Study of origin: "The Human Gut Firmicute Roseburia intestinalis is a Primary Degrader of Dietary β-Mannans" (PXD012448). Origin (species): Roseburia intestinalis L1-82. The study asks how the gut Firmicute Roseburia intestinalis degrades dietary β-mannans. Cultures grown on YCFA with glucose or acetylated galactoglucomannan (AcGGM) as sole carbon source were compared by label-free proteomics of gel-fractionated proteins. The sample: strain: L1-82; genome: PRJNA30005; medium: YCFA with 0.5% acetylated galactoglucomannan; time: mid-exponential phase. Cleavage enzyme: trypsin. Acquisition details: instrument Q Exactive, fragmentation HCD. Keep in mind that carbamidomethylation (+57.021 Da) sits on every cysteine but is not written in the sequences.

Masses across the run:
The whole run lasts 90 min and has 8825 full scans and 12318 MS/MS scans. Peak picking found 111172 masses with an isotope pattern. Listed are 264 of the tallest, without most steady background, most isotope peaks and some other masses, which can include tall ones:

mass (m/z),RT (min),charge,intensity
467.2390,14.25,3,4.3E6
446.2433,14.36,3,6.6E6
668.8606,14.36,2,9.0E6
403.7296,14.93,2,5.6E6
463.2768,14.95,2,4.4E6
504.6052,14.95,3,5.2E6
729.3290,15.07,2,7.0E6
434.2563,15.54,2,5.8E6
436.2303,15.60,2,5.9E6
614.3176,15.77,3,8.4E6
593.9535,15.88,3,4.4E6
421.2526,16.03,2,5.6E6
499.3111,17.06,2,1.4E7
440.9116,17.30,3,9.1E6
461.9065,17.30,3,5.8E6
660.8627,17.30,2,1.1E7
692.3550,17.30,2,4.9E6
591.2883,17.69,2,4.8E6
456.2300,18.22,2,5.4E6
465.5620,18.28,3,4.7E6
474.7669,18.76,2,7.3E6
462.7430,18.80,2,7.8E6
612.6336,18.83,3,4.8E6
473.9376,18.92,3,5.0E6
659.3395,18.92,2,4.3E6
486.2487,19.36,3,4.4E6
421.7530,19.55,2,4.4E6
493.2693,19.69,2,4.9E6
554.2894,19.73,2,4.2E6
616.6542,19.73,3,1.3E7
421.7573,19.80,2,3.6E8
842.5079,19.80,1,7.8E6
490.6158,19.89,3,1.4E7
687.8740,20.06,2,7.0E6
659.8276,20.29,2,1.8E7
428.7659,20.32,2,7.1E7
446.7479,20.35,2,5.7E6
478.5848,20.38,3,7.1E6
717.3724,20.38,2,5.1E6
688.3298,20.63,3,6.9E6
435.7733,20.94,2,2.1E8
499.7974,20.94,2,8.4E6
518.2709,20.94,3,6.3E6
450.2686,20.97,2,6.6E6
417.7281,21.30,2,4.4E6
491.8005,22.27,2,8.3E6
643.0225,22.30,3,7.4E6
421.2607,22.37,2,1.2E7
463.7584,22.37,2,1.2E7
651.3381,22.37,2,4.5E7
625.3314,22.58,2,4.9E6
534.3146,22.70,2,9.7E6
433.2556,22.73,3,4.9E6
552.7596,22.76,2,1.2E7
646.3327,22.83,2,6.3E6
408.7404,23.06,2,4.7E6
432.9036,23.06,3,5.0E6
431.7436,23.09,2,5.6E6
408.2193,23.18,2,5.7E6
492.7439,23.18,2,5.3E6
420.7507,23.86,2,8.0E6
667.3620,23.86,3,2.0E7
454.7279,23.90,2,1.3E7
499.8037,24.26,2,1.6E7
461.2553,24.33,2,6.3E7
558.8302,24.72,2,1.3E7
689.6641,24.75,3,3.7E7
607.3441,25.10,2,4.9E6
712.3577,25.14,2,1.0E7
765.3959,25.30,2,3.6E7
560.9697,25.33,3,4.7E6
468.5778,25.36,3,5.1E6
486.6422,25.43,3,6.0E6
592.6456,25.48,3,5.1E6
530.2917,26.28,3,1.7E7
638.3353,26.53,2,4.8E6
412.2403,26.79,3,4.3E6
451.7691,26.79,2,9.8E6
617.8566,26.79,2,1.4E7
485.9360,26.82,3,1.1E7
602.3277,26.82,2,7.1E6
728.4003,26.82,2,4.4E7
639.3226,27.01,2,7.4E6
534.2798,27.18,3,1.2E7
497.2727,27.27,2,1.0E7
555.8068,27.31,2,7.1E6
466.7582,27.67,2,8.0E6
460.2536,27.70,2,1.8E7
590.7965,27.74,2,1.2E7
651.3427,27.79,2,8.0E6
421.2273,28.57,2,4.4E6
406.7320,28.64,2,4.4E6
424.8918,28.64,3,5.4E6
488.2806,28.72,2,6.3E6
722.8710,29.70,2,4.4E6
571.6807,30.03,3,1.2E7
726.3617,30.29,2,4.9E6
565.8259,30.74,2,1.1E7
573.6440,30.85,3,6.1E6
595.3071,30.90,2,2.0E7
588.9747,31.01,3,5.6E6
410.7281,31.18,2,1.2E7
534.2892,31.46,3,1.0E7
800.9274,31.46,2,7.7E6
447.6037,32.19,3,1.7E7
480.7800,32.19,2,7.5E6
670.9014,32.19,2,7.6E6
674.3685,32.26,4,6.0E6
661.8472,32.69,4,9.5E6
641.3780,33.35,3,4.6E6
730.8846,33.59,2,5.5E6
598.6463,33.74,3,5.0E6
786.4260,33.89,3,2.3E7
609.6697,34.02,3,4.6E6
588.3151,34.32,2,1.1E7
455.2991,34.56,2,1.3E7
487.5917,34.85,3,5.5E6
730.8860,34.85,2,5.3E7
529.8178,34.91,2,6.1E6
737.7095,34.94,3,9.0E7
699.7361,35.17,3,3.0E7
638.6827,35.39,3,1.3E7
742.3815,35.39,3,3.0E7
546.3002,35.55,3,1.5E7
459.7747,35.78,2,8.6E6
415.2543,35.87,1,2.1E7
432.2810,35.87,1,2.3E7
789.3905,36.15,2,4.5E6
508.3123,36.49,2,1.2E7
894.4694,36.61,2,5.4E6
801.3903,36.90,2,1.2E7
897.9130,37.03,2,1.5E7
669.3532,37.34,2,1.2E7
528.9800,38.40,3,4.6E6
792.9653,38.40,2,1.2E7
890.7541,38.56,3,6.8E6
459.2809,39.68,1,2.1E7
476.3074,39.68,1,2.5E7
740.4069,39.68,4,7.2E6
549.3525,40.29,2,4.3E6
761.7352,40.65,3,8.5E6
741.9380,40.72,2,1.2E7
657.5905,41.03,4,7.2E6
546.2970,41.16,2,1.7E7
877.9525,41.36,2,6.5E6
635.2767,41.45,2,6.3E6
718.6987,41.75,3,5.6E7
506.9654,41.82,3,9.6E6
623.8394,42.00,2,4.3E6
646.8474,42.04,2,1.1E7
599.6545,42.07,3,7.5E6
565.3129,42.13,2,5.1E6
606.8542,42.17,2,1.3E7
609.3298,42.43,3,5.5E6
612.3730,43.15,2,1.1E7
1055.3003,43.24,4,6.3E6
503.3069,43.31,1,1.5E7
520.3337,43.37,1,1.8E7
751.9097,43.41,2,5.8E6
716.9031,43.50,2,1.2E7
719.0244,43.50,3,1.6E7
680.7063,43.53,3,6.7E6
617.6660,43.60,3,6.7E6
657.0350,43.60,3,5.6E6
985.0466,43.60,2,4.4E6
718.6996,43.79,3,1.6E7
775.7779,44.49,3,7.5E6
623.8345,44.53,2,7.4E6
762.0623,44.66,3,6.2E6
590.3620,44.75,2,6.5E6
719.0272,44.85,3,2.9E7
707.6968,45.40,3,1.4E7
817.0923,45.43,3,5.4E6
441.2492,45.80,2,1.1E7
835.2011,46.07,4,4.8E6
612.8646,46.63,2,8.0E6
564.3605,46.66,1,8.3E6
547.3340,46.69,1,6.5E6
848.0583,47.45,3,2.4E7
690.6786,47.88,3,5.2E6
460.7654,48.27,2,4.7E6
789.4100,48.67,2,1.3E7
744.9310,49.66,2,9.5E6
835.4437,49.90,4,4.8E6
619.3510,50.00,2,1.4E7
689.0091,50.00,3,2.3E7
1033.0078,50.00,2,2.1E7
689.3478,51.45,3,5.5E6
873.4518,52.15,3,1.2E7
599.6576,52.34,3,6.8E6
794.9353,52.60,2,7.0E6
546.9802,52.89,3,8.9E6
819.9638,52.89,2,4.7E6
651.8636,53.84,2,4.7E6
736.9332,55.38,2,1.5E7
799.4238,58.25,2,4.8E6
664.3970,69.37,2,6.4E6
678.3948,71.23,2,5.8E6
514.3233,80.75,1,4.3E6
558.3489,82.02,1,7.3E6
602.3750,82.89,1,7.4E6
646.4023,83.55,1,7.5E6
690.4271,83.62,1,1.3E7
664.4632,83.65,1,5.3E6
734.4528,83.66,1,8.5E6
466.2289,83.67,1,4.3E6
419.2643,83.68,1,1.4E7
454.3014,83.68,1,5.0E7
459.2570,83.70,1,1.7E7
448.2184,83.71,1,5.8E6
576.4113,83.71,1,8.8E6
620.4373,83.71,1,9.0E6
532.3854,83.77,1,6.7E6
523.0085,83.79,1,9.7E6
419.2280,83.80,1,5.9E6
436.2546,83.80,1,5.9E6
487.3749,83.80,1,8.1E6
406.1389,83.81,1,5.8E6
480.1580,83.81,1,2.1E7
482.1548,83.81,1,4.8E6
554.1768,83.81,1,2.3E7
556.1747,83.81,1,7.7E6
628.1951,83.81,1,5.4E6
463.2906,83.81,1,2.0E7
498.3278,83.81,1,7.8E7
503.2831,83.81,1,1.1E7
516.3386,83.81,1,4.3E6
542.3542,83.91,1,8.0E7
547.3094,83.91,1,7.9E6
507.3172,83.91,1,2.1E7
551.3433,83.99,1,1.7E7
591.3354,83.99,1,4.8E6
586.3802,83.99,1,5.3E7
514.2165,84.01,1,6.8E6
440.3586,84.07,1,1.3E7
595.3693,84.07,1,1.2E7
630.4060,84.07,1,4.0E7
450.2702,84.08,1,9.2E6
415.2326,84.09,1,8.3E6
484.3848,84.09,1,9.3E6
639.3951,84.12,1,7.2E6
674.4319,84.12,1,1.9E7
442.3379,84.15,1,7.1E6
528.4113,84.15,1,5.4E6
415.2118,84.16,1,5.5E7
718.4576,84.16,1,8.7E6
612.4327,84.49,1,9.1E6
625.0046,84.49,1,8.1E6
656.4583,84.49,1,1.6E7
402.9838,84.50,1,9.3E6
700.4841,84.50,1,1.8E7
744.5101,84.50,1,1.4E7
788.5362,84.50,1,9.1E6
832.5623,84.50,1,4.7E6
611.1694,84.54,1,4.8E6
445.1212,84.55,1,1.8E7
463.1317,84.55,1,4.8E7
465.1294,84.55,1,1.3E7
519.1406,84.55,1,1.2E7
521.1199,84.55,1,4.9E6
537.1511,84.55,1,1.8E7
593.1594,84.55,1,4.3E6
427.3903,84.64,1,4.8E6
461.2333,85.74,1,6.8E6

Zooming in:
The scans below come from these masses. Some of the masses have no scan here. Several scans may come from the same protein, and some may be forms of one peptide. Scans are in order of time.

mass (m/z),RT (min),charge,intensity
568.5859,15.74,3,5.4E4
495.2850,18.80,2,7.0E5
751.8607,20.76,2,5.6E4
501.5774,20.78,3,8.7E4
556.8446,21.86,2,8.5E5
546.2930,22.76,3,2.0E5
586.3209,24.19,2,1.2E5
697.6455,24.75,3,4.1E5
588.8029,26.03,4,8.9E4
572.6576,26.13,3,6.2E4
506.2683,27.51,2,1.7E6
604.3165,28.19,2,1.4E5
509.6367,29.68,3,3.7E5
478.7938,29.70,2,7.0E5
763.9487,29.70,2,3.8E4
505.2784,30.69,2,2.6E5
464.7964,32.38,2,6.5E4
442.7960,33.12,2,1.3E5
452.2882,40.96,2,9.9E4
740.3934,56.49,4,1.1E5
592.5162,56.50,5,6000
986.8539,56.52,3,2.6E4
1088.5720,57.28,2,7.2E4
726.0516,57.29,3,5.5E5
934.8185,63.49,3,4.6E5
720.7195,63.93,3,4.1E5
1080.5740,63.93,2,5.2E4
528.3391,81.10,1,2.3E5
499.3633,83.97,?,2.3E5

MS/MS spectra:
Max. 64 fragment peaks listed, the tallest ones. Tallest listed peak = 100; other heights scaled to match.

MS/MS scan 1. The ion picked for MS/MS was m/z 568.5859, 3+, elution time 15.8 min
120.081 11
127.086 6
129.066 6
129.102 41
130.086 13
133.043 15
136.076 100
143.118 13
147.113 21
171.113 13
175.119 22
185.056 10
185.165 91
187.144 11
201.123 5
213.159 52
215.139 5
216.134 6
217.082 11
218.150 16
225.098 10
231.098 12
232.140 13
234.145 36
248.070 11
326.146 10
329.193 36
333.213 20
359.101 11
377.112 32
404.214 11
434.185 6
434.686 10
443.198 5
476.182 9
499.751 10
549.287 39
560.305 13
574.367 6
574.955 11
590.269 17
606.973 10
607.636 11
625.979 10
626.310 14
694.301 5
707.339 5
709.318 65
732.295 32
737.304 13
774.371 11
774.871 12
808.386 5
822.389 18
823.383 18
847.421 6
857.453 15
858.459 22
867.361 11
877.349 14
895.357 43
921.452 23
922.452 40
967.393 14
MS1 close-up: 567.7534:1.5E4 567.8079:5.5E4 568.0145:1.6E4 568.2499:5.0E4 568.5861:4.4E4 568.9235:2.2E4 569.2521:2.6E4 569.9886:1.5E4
Potential peptides:
* GATSHYDYVCSEVSK as its M+1 isotope [secure]
Annotation: 147.113 = y1, 234.145 = y2, 333.213 = y3, 549.287 = y5, 709.318 = y6, 808.386 = y7, 129.066 = b2, 732.295 = b7, 895.357 = b8, 129.102 = y1-H2O, 130.086 = y1-NH3, 216.134 = y2-H2O, 877.349 = b8-H2O, 867.361 = a8, 326.146 = internal TSH, 359.101 = internal CSE-H2O, 377.112 = internal CSE, 476.182 = internal VCSE, 133.043 = imm(C(cam)), 136.076 = imm(Y)

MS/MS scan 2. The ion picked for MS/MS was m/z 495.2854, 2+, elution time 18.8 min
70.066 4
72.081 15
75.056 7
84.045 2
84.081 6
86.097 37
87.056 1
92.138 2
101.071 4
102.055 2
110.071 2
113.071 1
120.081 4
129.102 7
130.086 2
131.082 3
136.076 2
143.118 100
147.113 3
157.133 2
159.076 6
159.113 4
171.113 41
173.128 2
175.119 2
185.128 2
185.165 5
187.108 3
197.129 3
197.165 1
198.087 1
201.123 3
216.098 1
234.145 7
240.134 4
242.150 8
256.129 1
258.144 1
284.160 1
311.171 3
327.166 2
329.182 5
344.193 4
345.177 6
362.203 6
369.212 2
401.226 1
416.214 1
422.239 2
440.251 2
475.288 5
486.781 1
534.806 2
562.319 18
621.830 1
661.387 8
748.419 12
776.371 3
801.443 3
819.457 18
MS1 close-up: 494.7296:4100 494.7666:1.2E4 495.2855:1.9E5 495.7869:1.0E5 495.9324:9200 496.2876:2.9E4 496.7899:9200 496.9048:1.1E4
Potential peptides:
* GIASVSLQSK [secure]
Annotation: 147.113 = y1, 234.145 = y2, 362.203 = y3, 475.288 = y4, 562.319 = y5, 661.387 = y6, 748.419 = y7, 819.457 = y8, 171.113 = b2, 242.150 = b3, 329.182 = b4, 129.102 = y1-H2O, 130.086 = y1-NH3, 344.193 = y3-H2O, 345.177 = y3-NH3, 801.443 = y8-H2O, 401.226 = y8-H2O++, 311.171 = b4-H2O, 143.118 = a2, 131.082 = internal AS-CO, 157.133 = internal IA-CO, 159.076 = internal AS, 159.113 = internal SV-CO, 173.128 = internal SL-CO, 185.128 = internal IA, 187.108 = internal SV, 198.087 = internal QS-H2O, 201.123 = internal SL, 216.098 = internal QS, 240.134 = internal ASV-H2O, 258.144 = internal ASV, 416.214 = internal SLQS, 72.081 = imm(V), 84.045 = imm(Q-NH3), 84.081 = imm(K-NH3), 86.097 = imm(L/I), 101.071 = imm(Q)

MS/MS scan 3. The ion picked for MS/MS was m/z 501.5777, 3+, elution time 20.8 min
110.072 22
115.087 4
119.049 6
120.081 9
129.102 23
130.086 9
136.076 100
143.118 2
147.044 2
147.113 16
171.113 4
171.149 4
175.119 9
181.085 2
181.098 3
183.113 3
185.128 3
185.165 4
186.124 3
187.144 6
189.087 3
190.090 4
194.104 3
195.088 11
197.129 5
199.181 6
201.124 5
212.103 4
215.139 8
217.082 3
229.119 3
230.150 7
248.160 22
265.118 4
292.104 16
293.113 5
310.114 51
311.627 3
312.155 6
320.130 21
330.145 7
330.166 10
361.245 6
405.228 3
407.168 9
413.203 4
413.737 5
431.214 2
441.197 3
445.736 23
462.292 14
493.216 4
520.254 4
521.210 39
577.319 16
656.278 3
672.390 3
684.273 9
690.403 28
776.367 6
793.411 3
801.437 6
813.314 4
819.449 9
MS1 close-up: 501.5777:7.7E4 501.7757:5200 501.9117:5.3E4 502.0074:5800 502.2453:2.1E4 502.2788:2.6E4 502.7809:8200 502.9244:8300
Potential peptides:
* HGDPNYELDTLTK [secure]
Annotation: 147.113 = y1, 248.160 = y2, 361.245 = y3, 462.292 = y4, 577.319 = y5, 690.403 = y6, 819.449 = y7, 195.088 = b2, 310.114 = b3, 407.168 = b4, 521.210 = b5, 684.273 = b6, 813.314 = b7, 129.102 = y1-H2O, 130.086 = y1-NH3, 230.150 = y2-H2O, 672.390 = y6-H2O, 801.437 = y7-H2O, 292.104 = b3-H2O, 493.216 = a5, 656.278 = a6, 187.144 = internal TL-CO, 189.087 = internal DT-CO, 197.129 = internal TL-H2O, 201.124 = internal LD-CO, 212.103 = internal PN, 215.139 = internal TL, 217.082 = internal DT, 229.119 = internal LD, 265.118 = internal YE-CO, 293.113 = internal YE, 312.155 = internal LDT-H2O, 330.166 = internal LDT, 431.214 = internal DTLT, 110.072 = imm(H), 136.076 = imm(Y)

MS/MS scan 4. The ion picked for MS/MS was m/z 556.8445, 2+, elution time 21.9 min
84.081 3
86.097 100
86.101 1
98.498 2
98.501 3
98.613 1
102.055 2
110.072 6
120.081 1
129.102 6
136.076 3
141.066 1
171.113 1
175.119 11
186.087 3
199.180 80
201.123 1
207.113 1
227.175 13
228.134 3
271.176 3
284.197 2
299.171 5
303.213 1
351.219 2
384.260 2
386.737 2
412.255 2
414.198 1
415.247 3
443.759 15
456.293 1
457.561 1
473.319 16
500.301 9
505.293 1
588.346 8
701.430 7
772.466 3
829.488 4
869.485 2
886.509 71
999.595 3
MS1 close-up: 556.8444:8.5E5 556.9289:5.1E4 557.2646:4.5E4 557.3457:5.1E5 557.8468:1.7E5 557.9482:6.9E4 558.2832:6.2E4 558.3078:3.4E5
Potential peptides:
* LIGGALDGLKR [secure]
Annotation: 175.119 = y1, 303.213 = y2, 473.319 = y4, 588.346 = y5, 701.430 = y6, 351.219 = y6++, 772.466 = y7, 386.737 = y7++, 829.488 = y8, 415.247 = y8++, 886.509 = y9, 443.759 = y9++, 999.595 = y10, 500.301 = y10++, 227.175 = b2, 284.197 = b3, 412.255 = b5, 456.293 = y4-NH3, 869.485 = y9-NH3, 199.180 = a2, 384.260 = a5, 171.113 = internal IG, 186.087 = internal GGA, 228.134 = internal IGG, 299.171 = internal IGGA, 84.081 = imm(K-NH3), 86.097 = imm(L/I)

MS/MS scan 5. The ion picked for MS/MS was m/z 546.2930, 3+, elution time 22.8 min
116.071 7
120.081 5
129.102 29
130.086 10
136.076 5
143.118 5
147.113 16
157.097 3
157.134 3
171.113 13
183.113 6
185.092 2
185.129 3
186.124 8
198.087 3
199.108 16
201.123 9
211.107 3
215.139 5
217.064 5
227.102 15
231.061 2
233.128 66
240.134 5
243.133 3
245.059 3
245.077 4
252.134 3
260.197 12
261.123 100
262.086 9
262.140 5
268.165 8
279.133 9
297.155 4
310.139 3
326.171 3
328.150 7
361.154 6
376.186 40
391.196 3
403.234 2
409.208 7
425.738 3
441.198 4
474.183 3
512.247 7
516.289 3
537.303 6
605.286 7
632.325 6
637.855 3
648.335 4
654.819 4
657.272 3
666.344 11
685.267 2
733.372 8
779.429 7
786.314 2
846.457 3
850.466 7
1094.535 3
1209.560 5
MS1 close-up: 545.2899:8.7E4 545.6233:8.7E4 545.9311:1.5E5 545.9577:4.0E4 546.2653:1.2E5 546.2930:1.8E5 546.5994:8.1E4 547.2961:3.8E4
Potential peptides:
* M(ox)NVLEGKLTGAEDIK as its M+3 isotope [probable]
Annotation: 147.113 = y1, 260.197 = y2, 632.325 = y6, 733.372 = y7, 846.457 = y8, 516.289 = y10++, 262.086 = b2, 361.154 = b3, 129.102 = y1-H2O, 130.086 = y1-NH3, 198.087 = b2-CH4SO, 245.059 = b2-NH3, 297.155 = b3-CH4SO

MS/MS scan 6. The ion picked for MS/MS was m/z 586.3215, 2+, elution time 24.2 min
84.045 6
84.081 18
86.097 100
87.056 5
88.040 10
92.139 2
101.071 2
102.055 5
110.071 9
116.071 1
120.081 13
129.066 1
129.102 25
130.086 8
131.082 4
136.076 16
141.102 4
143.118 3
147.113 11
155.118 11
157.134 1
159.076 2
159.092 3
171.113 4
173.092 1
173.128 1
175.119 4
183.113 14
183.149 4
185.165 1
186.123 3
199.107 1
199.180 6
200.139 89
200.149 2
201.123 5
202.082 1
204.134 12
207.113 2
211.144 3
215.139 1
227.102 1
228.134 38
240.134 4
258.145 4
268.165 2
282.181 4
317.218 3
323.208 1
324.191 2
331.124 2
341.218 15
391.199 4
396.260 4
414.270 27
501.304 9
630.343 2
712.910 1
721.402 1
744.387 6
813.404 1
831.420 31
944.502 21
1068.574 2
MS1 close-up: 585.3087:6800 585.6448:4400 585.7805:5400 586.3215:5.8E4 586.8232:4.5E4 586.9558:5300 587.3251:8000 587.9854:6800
Potential peptides:
* NLISNESPLGK [secure]
Annotation: 147.113 = y1, 204.134 = y2, 317.218 = y3, 414.270 = y4, 501.304 = y5, 630.343 = y6, 744.387 = y7, 831.420 = y8, 944.502 = y9, 228.134 = b2, 341.218 = b3, 129.102 = y1-H2O, 130.086 = y1-NH3, 186.123 = y2-H2O, 396.260 = y4-H2O, 813.404 = y8-H2O, 323.208 = b3-H2O, 324.191 = b3-NH3, 87.056 = a1, 200.139 = a2, 143.118 = internal LG-CO, 171.113 = internal LG, 173.128 = internal IS-CO, 183.113 = internal IS-H2O, 183.149 = internal PL-CO, 201.123 = internal IS, 202.082 = internal SN, 211.144 = internal PL, 268.165 = internal PLG, 331.124 = internal SNE, 84.045 = imm(E-H2O), 84.081 = imm(K-NH3), 86.097 = imm(L/I), 102.055 = imm(E)

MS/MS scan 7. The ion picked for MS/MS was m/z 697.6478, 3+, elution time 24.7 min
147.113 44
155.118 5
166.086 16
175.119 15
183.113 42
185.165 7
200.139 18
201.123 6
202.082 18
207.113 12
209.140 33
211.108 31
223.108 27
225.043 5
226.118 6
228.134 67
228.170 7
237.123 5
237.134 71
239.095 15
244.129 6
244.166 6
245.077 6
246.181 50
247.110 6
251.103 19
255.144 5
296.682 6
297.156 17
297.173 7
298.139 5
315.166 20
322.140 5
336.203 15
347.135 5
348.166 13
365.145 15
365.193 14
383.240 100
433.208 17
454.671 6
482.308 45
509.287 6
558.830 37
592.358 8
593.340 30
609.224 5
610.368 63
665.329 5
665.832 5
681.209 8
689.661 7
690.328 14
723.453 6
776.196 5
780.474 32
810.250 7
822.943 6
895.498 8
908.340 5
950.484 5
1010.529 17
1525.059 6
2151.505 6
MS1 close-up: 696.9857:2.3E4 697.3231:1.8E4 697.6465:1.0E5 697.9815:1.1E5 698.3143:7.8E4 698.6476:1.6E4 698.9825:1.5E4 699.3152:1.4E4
Potential peptides: no peptide assigned

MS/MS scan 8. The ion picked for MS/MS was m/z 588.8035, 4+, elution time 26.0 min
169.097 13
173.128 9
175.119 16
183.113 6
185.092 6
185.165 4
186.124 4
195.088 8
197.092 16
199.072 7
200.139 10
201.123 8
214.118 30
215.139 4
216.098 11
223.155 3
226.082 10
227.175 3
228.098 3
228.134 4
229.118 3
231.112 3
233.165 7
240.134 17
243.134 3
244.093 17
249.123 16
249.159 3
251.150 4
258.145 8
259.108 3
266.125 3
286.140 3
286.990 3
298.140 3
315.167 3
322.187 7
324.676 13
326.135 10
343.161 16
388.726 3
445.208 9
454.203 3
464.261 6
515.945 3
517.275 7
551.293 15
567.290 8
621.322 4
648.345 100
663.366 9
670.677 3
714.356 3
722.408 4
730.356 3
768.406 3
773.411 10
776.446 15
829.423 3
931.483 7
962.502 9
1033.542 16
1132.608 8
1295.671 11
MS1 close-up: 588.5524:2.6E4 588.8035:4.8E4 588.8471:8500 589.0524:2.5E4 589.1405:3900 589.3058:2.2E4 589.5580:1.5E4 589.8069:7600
Potential peptides:
* VNEFGSTAHLYVAGEKPSFAAR as its M+1 isotope [secure]
Annotation: 175.119 = y1, 464.261 = y4, 551.293 = y5, 648.345 = y6, 324.676 = y6++, 776.446 = y7, 388.726 = y7++, 962.502 = y9, 1033.542 = y10, 517.275 = y10++, 1132.608 = y11, 1295.671 = y12, 773.411 = y14++, 515.945 = y14+++, 931.483 = y18++, 621.322 = y18+++, 214.118 = b2, 343.161 = b3, 197.092 = b2-NH3, 326.135 = b3-NH3, 186.124 = a2, 315.167 = a3, 185.092 = internal PS, 216.098 = internal NE-CO, 223.155 = internal HL-CO, 226.082 = internal NE-H2O, 228.134 = internal VAG, 240.134 = internal EK-H2O, 244.093 = internal NE, 251.150 = internal HL, 258.145 = internal EK, 322.187 = internal AHL

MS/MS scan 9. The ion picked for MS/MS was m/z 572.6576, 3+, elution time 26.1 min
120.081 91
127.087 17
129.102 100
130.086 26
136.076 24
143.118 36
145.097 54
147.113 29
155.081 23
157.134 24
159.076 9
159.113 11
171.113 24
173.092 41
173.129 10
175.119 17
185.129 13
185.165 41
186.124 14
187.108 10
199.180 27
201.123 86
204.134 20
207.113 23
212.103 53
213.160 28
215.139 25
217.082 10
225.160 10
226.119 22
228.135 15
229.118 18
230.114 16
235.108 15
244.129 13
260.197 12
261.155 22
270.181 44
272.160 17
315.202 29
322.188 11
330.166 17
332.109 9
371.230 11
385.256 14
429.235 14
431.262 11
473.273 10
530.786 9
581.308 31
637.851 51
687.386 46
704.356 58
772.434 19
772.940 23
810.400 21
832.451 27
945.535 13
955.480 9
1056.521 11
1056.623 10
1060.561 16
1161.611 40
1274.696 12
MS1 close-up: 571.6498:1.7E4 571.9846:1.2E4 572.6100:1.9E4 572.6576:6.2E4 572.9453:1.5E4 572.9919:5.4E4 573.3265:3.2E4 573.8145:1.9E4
Potential peptides:
* ATGIVITDLKGSEGLNK [secure]
Annotation: 147.113 = y1, 261.155 = y2, 431.262 = y4, 704.356 = y7, 832.451 = y8, 945.535 = y9, 473.273 = y9++, 1060.561 = y10, 530.786 = y10++, 1161.611 = y11, 581.308 = y11++, 1274.696 = y12, 637.851 = y12++, 687.386 = y13++, 772.434 = y15++, 173.092 = b2, 230.114 = b3, 129.102 = y1-H2O, 130.086 = y1-NH3, 244.129 = y2-NH3, 155.081 = b2-H2O, 212.103 = b3-H2O, 145.097 = a2, 270.181 = internal GIV, 272.160 = internal TGI, 330.166 = internal ITD, 371.230 = internal TGIV, 429.235 = internal VITD, 772.940 = y15++ M+1

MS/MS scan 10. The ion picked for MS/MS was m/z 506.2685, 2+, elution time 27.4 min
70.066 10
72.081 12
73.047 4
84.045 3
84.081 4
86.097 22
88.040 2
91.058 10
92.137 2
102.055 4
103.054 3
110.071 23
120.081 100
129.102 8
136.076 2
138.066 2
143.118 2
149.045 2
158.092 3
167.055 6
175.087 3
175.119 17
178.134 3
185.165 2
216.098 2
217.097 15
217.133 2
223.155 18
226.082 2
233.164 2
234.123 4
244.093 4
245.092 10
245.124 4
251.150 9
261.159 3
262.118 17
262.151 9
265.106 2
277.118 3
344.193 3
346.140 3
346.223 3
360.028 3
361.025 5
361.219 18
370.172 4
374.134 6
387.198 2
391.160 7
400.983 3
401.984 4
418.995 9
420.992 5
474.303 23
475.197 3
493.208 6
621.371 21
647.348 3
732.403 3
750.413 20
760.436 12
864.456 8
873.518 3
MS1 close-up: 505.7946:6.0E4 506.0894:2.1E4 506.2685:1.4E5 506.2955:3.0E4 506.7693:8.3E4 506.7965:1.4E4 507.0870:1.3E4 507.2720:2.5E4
Potential peptides:
* FNEFIVSR [secure]
Annotation: 175.119 = y1, 262.151 = y2, 361.219 = y3, 474.303 = y4, 621.371 = y5, 750.413 = y6, 864.456 = y7, 262.118 = b2, 391.160 = b3, 158.092 = y1-NH3, 245.124 = y2-NH3, 344.193 = y3-NH3, 732.403 = y6-H2O, 245.092 = b2-NH3, 374.134 = b3-NH3, 234.123 = a2, 216.098 = internal NE-CO, 226.082 = internal NE-H2O, 233.164 = internal FI-CO, 244.093 = internal NE, 261.159 = internal FI, 277.118 = internal EF, 72.081 = imm(V), 84.045 = imm(E-H2O), 86.097 = imm(L/I), 102.055 = imm(E), 120.081 = imm(F)
Probable co-eluting peptide: HILFIPDR/2 at m/z 505.79, with 251.150 = b2, 387.198 = y3, 647.348 = y5, 760.436 = y6, 873.518 = y7

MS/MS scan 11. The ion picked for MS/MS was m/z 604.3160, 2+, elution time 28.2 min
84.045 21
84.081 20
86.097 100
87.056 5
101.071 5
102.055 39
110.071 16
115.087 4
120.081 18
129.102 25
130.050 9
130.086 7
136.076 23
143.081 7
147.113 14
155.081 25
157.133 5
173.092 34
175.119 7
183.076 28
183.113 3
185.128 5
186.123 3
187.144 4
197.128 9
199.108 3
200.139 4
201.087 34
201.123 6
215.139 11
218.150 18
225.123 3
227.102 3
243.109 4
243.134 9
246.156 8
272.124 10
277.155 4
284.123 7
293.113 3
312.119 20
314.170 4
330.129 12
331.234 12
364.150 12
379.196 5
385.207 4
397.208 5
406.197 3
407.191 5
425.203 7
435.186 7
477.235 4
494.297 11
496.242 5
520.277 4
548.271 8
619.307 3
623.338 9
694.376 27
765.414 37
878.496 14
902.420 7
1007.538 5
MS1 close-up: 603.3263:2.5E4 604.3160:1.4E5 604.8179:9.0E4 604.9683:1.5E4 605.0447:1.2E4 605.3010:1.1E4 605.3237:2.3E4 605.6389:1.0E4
Potential peptides:
* EAELAAEYLAK [secure]
Annotation: 147.113 = y1, 218.150 = y2, 331.234 = y3, 494.297 = y4, 623.338 = y5, 694.376 = y6, 765.414 = y7, 878.496 = y8, 1007.538 = y9, 201.087 = b2, 330.129 = b3, 129.102 = y1-H2O, 130.086 = y1-NH3, 200.139 = y2-H2O, 201.123 = y2-NH3, 183.076 = b2-H2O, 312.119 = b3-H2O, 425.203 = b4-H2O, 496.242 = b5-H2O, 102.055 = a1, 173.092 = a2, 115.087 = internal AA-CO, 143.081 = internal AA, 157.133 = internal LA-CO, 185.128 = internal LA, 215.139 = internal EL-CO, 225.123 = internal EL-H2O, 243.134 = internal EL, 272.124 = internal AAE, 277.155 = internal YL, 293.113 = internal EY, 314.170 = internal AEL, 364.150 = internal AEY, 385.207 = internal AELA, 406.197 = internal EYL, 435.186 = internal AAEY, 477.235 = internal AEYL, 84.045 = imm(E-H2O), 84.081 = imm(K-NH3), 86.097 = imm(L/I), 136.076 = imm(Y)

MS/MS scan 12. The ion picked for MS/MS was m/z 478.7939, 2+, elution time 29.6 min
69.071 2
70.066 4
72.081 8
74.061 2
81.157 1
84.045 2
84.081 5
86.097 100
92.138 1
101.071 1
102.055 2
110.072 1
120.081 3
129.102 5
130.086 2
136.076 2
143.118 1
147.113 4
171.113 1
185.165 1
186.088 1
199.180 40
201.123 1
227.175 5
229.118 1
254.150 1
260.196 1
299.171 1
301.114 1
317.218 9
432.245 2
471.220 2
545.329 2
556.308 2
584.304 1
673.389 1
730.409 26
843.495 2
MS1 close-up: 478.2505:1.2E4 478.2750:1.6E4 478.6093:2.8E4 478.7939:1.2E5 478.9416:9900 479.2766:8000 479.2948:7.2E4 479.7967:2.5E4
Compared with scan 4, the neutral mass is about 156.10 Da lighter. Recurring here: that scan's b2. Moved by the same mass: scan 4's y2 to 147.113 (y1 here), y4 to 317.218 (y3 here), y5 to 432.245 (y4 here), y6 to 545.329 (y5 here), y8 to 673.389 (y7 here).
Potential peptides:
* LIGGALDGLK [secure]
Annotation: 147.113 = y1, 260.196 = y2, 317.218 = y3, 432.245 = y4, 545.329 = y5, 673.389 = y7, 730.409 = y8, 843.495 = y9, 227.175 = b2, 129.102 = y1-H2O, 130.086 = y1-NH3, 199.180 = a2, 143.118 = internal IG-CO, 171.113 = internal IG, 186.088 = internal GGA, 201.123 = internal LD-CO, 229.118 = internal LD, 299.171 = internal IGGA, 84.081 = imm(K-NH3), 86.097 = imm(L/I)

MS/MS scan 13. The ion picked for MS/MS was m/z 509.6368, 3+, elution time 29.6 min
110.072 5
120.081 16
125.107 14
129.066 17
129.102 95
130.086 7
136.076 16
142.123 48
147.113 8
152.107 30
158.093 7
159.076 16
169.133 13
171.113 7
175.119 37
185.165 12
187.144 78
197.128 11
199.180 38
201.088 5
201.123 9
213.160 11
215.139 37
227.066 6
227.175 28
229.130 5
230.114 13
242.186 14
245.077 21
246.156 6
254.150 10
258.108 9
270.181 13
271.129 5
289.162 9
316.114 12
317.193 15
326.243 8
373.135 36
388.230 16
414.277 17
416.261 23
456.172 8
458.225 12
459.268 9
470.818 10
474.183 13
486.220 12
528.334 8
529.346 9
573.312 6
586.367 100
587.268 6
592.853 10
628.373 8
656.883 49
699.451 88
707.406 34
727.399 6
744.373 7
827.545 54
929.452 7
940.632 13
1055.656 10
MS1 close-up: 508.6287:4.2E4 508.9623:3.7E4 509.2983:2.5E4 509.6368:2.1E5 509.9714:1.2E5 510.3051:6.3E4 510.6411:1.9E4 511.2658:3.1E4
Potential peptides:
* LTGAEDIKIGIVAAR [secure]
Annotation: 175.119 = y1, 246.156 = y2, 317.193 = y3, 416.261 = y4, 529.346 = y5, 586.367 = y6, 699.451 = y7, 827.545 = y8, 414.277 = y8++, 940.632 = y9, 470.818 = y9++, 1055.656 = y10, 528.334 = y10++, 592.853 = y11++, 628.373 = y12++, 656.883 = y13++, 707.406 = y14++, 215.139 = b2, 587.268 = b6, 158.093 = y1-NH3, 229.130 = y2-NH3, 197.128 = b2-H2O, 254.150 = b3-H2O, 187.144 = a2, 129.066 = internal GA, 159.076 = internal TG, 171.113 = internal IG, 185.165 = internal IV-CO, 201.088 = internal AE, 213.160 = internal IV, 227.066 = internal ED-H2O, 230.114 = internal TGA, 242.186 = internal IK, 245.077 = internal ED, 258.108 = internal GAE, 270.181 = internal GIV, 316.114 = internal AED, 373.135 = internal GAED

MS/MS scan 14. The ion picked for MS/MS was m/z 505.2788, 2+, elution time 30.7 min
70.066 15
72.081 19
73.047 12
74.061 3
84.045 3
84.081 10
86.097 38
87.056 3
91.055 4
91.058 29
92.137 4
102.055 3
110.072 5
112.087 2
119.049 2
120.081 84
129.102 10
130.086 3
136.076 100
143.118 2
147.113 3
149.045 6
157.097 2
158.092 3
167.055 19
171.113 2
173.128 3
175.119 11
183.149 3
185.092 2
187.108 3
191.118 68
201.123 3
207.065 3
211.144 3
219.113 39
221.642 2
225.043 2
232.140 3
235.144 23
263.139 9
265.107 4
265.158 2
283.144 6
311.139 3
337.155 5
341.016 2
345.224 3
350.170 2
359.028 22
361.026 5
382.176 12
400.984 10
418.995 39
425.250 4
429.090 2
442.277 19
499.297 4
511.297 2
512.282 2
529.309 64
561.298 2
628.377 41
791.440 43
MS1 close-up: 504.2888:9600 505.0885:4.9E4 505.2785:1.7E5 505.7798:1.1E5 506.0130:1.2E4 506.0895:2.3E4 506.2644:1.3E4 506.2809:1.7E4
Potential peptides:
* AFYVSPLGR [secure]
Annotation: 175.119 = y1, 232.140 = y2, 345.224 = y3, 442.277 = y4, 221.642 = y4++, 529.309 = y5, 265.158 = y5++, 628.377 = y6, 791.440 = y7, 219.113 = b2, 382.176 = b3, 158.092 = y1-NH3, 425.250 = y4-NH3, 511.297 = y5-H2O, 512.282 = y5-NH3, 191.118 = a2, 143.118 = internal LG-CO, 157.097 = internal SP-CO, 171.113 = internal LG, 183.149 = internal PL-CO, 185.092 = internal SP, 187.108 = internal VS, 211.144 = internal PL, 235.144 = internal YV-CO, 263.139 = internal YV, 283.144 = internal FY-CO, 311.139 = internal FY, 350.170 = internal YVS, 70.066 = imm(P), 72.081 = imm(V), 86.097 = imm(L/I), 112.087 = imm(R-NH3), 120.081 = imm(F), 136.076 = imm(Y)

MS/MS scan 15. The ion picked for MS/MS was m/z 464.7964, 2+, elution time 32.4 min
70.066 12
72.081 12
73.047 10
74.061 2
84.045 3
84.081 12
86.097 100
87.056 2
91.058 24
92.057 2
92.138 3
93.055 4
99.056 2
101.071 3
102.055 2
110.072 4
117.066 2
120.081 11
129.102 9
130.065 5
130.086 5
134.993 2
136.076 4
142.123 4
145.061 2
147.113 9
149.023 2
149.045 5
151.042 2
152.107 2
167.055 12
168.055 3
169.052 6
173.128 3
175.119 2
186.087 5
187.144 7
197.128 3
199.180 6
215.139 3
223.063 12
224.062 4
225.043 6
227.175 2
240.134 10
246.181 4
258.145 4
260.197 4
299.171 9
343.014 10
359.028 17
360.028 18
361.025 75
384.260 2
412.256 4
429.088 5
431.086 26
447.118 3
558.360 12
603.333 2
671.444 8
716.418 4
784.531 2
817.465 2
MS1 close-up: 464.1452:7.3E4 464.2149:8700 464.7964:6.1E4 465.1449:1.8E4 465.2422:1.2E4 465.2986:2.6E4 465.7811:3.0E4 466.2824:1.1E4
Potential peptides:
* GSLIGQIIK [secure]
Annotation: 147.113 = y1, 260.197 = y2, 558.360 = y5, 671.444 = y6, 784.531 = y7, 145.061 = b2, 258.145 = b3, 129.102 = y1-H2O, 130.086 = y1-NH3, 240.134 = b3-H2O, 117.066 = a2, 299.171 = internal IGQ, 412.256 = internal LIGQ, 84.045 = imm(Q-NH3), 84.081 = imm(K-NH3), 86.097 = imm(L/I), 101.071 = imm(Q)

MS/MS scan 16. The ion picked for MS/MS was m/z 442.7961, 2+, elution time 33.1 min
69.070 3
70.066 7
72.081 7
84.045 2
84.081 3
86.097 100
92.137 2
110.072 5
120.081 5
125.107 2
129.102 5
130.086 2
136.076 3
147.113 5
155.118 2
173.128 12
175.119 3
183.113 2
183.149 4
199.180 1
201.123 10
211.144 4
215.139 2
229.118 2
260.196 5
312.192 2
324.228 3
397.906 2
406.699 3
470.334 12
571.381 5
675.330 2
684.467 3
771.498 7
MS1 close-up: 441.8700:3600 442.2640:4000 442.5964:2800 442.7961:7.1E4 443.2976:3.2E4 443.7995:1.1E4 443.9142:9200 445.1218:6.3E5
Potential peptides:
* LSITPILK [secure]
Annotation: 147.113 = y1, 260.196 = y2, 470.334 = y4, 571.381 = y5, 684.467 = y6, 771.498 = y7, 201.123 = b2, 129.102 = y1-H2O, 130.086 = y1-NH3, 183.113 = b2-H2O, 173.128 = a2, 183.149 = internal PI-CO, 211.144 = internal PI, 215.139 = internal IT, 312.192 = internal ITP, 324.228 = internal PIL, 70.066 = imm(P), 84.081 = imm(K-NH3), 86.097 = imm(L/I)

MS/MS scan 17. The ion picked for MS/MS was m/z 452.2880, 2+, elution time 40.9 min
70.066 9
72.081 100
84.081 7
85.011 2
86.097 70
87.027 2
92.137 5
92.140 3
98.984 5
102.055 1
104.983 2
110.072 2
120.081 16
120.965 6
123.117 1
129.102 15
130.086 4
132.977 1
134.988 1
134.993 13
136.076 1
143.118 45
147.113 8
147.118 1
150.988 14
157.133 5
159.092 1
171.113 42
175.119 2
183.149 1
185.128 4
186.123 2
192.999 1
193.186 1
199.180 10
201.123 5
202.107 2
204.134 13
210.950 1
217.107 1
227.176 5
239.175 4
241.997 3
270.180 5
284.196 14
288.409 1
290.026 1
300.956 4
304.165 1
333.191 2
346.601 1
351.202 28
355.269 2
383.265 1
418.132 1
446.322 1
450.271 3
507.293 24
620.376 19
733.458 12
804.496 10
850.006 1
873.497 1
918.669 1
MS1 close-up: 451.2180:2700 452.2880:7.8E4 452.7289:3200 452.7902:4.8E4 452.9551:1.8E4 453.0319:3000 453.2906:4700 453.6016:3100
Potential peptides:
* VALLGVFGK [secure]
Annotation: 147.113 = y1, 204.134 = y2, 351.202 = y3, 450.271 = y4, 507.293 = y5, 620.376 = y6, 733.458 = y7, 804.496 = y8, 171.113 = b2, 284.196 = b3, 129.102 = y1-H2O, 130.086 = y1-NH3, 186.123 = y2-H2O, 333.191 = y3-H2O, 143.118 = a2, 157.133 = internal AL-CO, 185.128 = internal AL, 199.180 = internal LL-CO, 227.176 = internal LL, 270.180 = internal LGV, 304.165 = internal GVF, 383.265 = internal LLGV, 72.081 = imm(V), 84.081 = imm(K-NH3), 86.097 = imm(L/I), 120.081 = imm(F)

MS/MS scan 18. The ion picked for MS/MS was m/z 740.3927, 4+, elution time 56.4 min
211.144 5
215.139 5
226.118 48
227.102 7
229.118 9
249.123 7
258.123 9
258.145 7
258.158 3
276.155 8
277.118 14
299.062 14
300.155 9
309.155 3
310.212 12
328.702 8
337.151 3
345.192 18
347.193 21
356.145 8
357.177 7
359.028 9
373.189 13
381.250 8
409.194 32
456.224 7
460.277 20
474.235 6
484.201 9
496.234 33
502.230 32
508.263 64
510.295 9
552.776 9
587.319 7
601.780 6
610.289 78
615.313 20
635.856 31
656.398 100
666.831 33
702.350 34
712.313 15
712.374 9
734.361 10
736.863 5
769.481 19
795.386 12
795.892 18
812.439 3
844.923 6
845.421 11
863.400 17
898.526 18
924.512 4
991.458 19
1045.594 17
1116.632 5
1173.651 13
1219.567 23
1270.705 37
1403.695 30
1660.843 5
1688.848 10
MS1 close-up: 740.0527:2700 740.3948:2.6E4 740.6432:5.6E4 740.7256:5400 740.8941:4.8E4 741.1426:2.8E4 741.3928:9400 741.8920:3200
Potential peptides:
* RHDVPEEQIDLAWVPGAFEIPVIAEK [secure]
Annotation: 276.155 = y2, 347.193 = y3, 460.277 = y4, 656.398 = y6, 328.702 = y6++, 769.481 = y7, 898.526 = y8, 1045.594 = y9, 1116.632 = y10, 1173.651 = y11, 1270.705 = y12, 635.856 = y12++, 409.194 = b3, 508.263 = b4, 734.361 = b6, 863.400 = b7, 991.458 = b8, 496.234 = b8++, 552.776 = b9++, 1219.567 = b10, 610.289 = b10++, 666.831 = b11++, 1403.695 = b12, 702.350 = b12++, 795.386 = b13++, 1688.848 = b14, 844.923 = b14++, 258.145 = y2-H2O, 601.780 = b10-NH3++, 1660.843 = a14, 211.144 = internal IP, 226.118 = internal PGA, 227.102 = internal PE, 229.118 = internal ID, 249.123 = internal FE-CO, 258.123 = internal AW, 277.118 = internal FE, 300.155 = internal DLA, 310.212 = internal IPV, 356.145 = internal PEE, 357.177 = internal QID, 373.189 = internal PGAF, 381.250 = internal PVIA, 484.201 = internal PEEQ, 502.230 = internal PGAFE, 510.295 = internal PVIAE, 615.313 = internal PGAFEI, 712.313 = internal PEEQID, 795.892 = b13++ M+1, 845.421 = b14++ M+1

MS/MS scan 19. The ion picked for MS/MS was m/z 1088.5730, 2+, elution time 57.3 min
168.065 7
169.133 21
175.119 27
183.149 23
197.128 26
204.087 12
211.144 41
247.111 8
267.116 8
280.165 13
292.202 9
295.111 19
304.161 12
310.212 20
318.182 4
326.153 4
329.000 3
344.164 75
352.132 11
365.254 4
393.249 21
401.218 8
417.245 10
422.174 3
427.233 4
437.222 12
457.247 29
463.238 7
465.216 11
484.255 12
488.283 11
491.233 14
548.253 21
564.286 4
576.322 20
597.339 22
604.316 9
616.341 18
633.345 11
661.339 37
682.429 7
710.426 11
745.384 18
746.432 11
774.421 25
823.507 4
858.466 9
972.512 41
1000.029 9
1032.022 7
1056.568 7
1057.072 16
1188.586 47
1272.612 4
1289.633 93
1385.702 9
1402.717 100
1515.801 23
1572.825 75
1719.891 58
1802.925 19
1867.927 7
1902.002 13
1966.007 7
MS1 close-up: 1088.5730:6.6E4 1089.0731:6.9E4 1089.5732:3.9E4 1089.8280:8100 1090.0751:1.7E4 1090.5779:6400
Potential peptides:
* IPVM(ox)FGILTTDNIEQAIER [secure]
Annotation: 175.119 = y1, 304.161 = y2, 417.245 = y3, 488.283 = y4, 616.341 = y5, 745.384 = y6, 858.466 = y7, 972.512 = y8, 1188.586 = y10, 1289.633 = y11, 1402.717 = y12, 1515.801 = y13, 1572.825 = y14, 1719.891 = y15, 1966.007 = y17, 1032.022 = y18++, 211.144 = b2, 310.212 = b3, 457.247 = b4, 604.316 = b5, 661.339 = b6, 774.421 = b7, 1272.612 = y11-NH3, 1385.702 = y12-NH3, 1802.925 = y16-CH4SO, 1902.002 = y17-CH4SO, 1000.029 = y18-CH4SO++, 292.202 = b3-H2O, 393.249 = b4-CH4SO, 597.339 = b6-CH4SO, 710.426 = b7-CH4SO, 823.507 = b8-CH4SO, 183.149 = a2, 576.322 = a5, 633.345 = a6, 746.432 = a7, 1056.568 = p-CH4SO++, 169.133 = internal PV-CO, 197.128 = internal PV, 247.111 = internal VM(ox), 267.116 = internal M(ox)F-CO, 295.111 = internal M(ox)F, 318.182 = internal FGI, 344.164 = internal PVM(ox), 352.132 = internal M(ox)FG, 465.216 = internal M(ox)FGI, 491.233 = internal PVM(ox)F, 548.253 = internal PVM(ox)FG, 1057.072 = p-CH4SO++ M+1

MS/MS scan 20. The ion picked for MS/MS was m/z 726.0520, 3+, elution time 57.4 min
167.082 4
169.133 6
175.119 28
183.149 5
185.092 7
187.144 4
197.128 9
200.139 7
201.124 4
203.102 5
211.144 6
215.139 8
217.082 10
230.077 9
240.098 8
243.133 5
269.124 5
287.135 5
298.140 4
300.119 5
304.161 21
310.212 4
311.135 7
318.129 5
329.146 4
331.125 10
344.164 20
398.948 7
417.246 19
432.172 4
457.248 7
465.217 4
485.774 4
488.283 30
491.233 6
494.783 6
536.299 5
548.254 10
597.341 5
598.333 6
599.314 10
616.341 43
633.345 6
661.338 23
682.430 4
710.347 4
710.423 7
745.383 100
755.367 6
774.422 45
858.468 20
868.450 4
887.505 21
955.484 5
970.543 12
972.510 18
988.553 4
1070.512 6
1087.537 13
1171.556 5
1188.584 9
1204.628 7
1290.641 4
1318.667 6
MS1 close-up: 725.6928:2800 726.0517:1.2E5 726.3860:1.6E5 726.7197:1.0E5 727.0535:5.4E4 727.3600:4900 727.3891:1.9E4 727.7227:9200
Same neutral mass as scan 19, in a different charge state and at about the same time. Shared peaks include that scan's y2, y3, y4, y5, y6, y7, y8 and y10.
Potential peptides:
* IPVM(ox)FGILTTDNIEQAIER [secure]
Annotation: 175.119 = y1, 304.161 = y2, 417.246 = y3, 488.283 = y4, 616.341 = y5, 745.383 = y6, 858.468 = y7, 972.510 = y8, 1087.537 = y9, 1188.584 = y10, 211.144 = b2, 310.212 = b3, 457.248 = b4, 661.338 = b6, 774.422 = b7, 887.505 = b8, 988.553 = b9, 1204.628 = b11, 1318.667 = b12, 287.135 = y2-NH3, 598.333 = y5-H2O, 599.314 = y5-NH3, 955.484 = y8-NH3, 1070.512 = y9-NH3, 1171.556 = y10-NH3, 597.341 = b6-CH4SO, 710.423 = b7-CH4SO, 970.543 = b9-H2O, 183.149 = a2, 633.345 = a6, 169.133 = internal PV-CO, 185.092 = internal TT-H2O, 187.144 = internal LT-CO, 197.128 = internal PV, 203.102 = internal TT, 215.139 = internal LT, 217.082 = internal TD, 230.077 = internal DN, 243.133 = internal IE, 300.119 = internal TTD-H2O, 311.135 = internal EQA-H2O, 318.129 = internal TTD, 329.146 = internal EQA, 331.125 = internal TDN, 344.164 = internal PVM(ox), 432.172 = internal TTDN, 465.217 = internal M(ox)FGI, 491.233 = internal PVM(ox)F, 548.254 = internal PVM(ox)FG

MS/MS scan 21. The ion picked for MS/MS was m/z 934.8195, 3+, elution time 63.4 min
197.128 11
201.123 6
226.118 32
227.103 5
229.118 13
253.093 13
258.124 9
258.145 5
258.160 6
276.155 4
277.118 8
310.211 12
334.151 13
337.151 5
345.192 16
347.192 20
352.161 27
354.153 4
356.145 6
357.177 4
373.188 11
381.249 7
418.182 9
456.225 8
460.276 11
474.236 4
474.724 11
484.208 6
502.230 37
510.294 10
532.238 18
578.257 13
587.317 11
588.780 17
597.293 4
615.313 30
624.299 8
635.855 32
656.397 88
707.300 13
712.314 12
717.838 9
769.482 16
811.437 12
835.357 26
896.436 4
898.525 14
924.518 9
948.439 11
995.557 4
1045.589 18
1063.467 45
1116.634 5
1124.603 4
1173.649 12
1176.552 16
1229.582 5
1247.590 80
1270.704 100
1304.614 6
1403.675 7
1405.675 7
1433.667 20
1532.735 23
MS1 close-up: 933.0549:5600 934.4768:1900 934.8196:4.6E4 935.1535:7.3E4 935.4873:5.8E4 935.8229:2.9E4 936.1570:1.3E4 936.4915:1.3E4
Relative to scan 18, this peptide measures about 156.11 Da lighter. Shared peaks include scan 18's y6, y7, y8, y9, y10, y11, y12 and y12++. Moved by the same mass: scan 18's b3 to 253.093 (b2 here), b4 to 352.161 (b3 here), b6 to 578.257 (b5 here), b7 to 707.300 (b6 here), b8 to 835.357 (b7 here).
Potential peptides:
* HDVPEEQIDLAWVPGAFEIPVIAEK [secure]
Annotation: 276.155 = y2, 347.192 = y3, 460.276 = y4, 656.397 = y6, 769.482 = y7, 898.525 = y8, 1045.589 = y9, 1116.634 = y10, 1173.649 = y11, 1270.704 = y12, 635.855 = y12++, 253.093 = b2, 352.161 = b3, 578.257 = b5, 707.300 = b6, 354.153 = b6++, 835.357 = b7, 418.182 = b7++, 948.439 = b8, 474.724 = b8++, 1063.467 = b9, 532.238 = b9++, 1176.552 = b10, 588.780 = b10++, 1247.590 = b11, 624.299 = b11++, 1433.667 = b12, 1532.735 = b13, 258.145 = y2-H2O, 334.151 = b3-H2O, 1229.582 = b11-H2O, 1405.675 = a12, 197.128 = internal VP, 201.123 = internal ID-CO, 226.118 = internal PGA, 227.103 = internal PE, 229.118 = internal ID, 258.124 = internal AW, 277.118 = internal FE, 310.211 = internal IPV, 356.145 = internal PEE, 357.177 = internal QID, 373.188 = internal PGAF, 381.249 = internal PVIA, 502.230 = internal PGAFE, 510.294 = internal PVIAE, 615.313 = internal PGAFEI, 712.314 = internal PEEQID

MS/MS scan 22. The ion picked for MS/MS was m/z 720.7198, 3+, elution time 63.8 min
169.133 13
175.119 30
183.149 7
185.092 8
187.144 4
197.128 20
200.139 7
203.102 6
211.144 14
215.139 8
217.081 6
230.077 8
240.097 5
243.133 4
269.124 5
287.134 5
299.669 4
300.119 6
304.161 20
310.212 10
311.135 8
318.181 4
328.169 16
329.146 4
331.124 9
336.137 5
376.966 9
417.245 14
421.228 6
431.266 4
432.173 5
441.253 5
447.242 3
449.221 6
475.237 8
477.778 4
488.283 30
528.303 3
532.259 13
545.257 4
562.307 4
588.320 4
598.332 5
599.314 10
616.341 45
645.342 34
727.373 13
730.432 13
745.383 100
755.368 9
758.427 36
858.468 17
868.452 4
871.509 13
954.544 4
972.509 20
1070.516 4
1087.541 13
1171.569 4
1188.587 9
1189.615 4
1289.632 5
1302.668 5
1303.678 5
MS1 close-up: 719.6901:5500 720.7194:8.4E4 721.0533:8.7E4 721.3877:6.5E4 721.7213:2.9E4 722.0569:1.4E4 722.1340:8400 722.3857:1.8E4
Relative to scan 19, this peptide measures about 15.99 Da lighter. Recurring here: scan 19's y3, y4, y5, y6, y7, y8, y10 and y11. Moved by the same mass: scan 19's b4 to 441.253, b5 to 588.320, b6 to 645.342, b7 to 758.427.
Potential peptides:
* IPVMFGILTTDNIEQAIER [secure]
Annotation: 175.119 = y1, 304.161 = y2, 417.245 = y3, 488.283 = y4, 616.341 = y5, 745.383 = y6, 858.468 = y7, 972.509 = y8, 1087.541 = y9, 1188.587 = y10, 1289.632 = y11, 211.144 = b2, 310.212 = b3, 441.253 = b4, 588.320 = b5, 645.342 = b6, 758.427 = b7, 871.509 = b8, 1302.668 = b12, 287.134 = y2-NH3, 598.332 = y5-H2O, 599.314 = y5-NH3, 299.669 = y5-H2O++, 727.373 = y6-H2O, 421.228 = y7-NH3++, 1070.516 = y9-NH3, 1171.569 = y10-NH3, 954.544 = b9-H2O, 183.149 = a2, 730.432 = a7, 169.133 = internal PV-CO, 185.092 = internal TT-H2O, 187.144 = internal LT-CO, 197.128 = internal PV, 203.102 = internal TT, 215.139 = internal LT, 217.081 = internal TD, 230.077 = internal DN, 243.133 = internal IE, 311.135 = internal EQA-H2O, 318.181 = internal FGI, 328.169 = internal PVM, 329.146 = internal EQA, 331.124 = internal TDN, 336.137 = internal MFG, 431.266 = internal FGIL, 432.173 = internal TTDN, 449.221 = internal MFGI, 475.237 = internal PVMF, 532.259 = internal PVMFG, 1303.678 = b12 M+1

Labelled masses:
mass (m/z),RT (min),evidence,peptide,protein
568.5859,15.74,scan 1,GATSHYDYVCSEVSK as its M+1 isotope,ribH
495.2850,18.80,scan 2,GIASVSLQSK,ribH
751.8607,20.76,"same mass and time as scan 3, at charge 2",HGDPNYELDTLTK,Phosphoglycerate mutase family protein (C7GHE1)
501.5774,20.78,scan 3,HGDPNYELDTLTK,Phosphoglycerate mutase family protein (C7GHE1)
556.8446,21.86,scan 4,LIGGALDGLKR,ribH
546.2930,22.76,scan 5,M(ox)NVLEGKLTGAEDIK as its M+3 isotope,ribH
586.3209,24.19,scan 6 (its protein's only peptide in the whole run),NLISNESPLGK,Transcription elongation factor GreA (C7GI34) (rests on one peptide)
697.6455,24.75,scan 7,unassigned,-
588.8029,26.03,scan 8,VNEFGSTAHLYVAGEKPSFAAR as its M+1 isotope,Phosphoglycerate mutase family protein (C7GHE1)
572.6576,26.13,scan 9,ATGIVITDLKGSEGLNK,Peptidase C-terminal archaeal/bacterial domain-containing protein (C7GHX0)
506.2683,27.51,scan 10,FNEFIVSR,ribH
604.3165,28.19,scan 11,EAELAAEYLAK,Phosphoglycerate mutase family protein (C7GHE1)
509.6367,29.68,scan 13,LTGAEDIKIGIVAAR,ribH
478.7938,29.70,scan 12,LIGGALDGLK,ribH
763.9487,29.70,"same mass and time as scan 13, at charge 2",LTGAEDIKIGIVAAR,ribH
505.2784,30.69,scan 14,AFYVSPLGR,Phosphoglycerate mutase family protein (C7GHE1)
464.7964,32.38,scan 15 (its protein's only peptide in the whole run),GSLIGQIIK,pap (rests on one peptide)
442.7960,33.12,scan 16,LSITPILK,Peptidase C-terminal archaeal/bacterial domain-containing protein (C7GHX0)
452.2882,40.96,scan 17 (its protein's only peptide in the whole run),VALLGVFGK,yfkN (rests on one peptide)
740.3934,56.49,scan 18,RHDVPEEQIDLAWVPGAFEIPVIAEK,ribH
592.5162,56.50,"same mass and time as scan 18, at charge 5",RHDVPEEQIDLAWVPGAFEIPVIAEK,ribH
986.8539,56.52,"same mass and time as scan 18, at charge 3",RHDVPEEQIDLAWVPGAFEIPVIAEK,ribH
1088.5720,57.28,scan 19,IPVM(ox)FGILTTDNIEQAIER,ribH
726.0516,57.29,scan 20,IPVM(ox)FGILTTDNIEQAIER,ribH
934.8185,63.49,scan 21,HDVPEEQIDLAWVPGAFEIPVIAEK,ribH
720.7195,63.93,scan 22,IPVMFGILTTDNIEQAIER,ribH
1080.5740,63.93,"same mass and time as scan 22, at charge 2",IPVMFGILTTDNIEQAIER,ribH
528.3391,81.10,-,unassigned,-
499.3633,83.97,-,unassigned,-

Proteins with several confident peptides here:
- Scans 1, 2, 4, 5, 10, 12, 13, 18, 19, 20, 21 and 22: 10 peptides of 6,7-dimethyl-8-ribityllumazine synthase (ribH, C7GB09). These scans cover residues 1-66 and 85-128 of its 156 residues.
- Scans 3, 8, 11 and 14: 4 peptides of Phosphoglycerate mutase family protein (ROSINTL182_09362, C7GHE1). These scans cover residues 8-20, 25-35, 40-48 and 209-230 of its 242 residues.
- Scans 9 and 16: 2 peptides of Peptidase C-terminal archaeal/bacterial domain-containing protein (RIL182_02552, C7GHX0). These scans cover residues 326-350 of its 481 residues.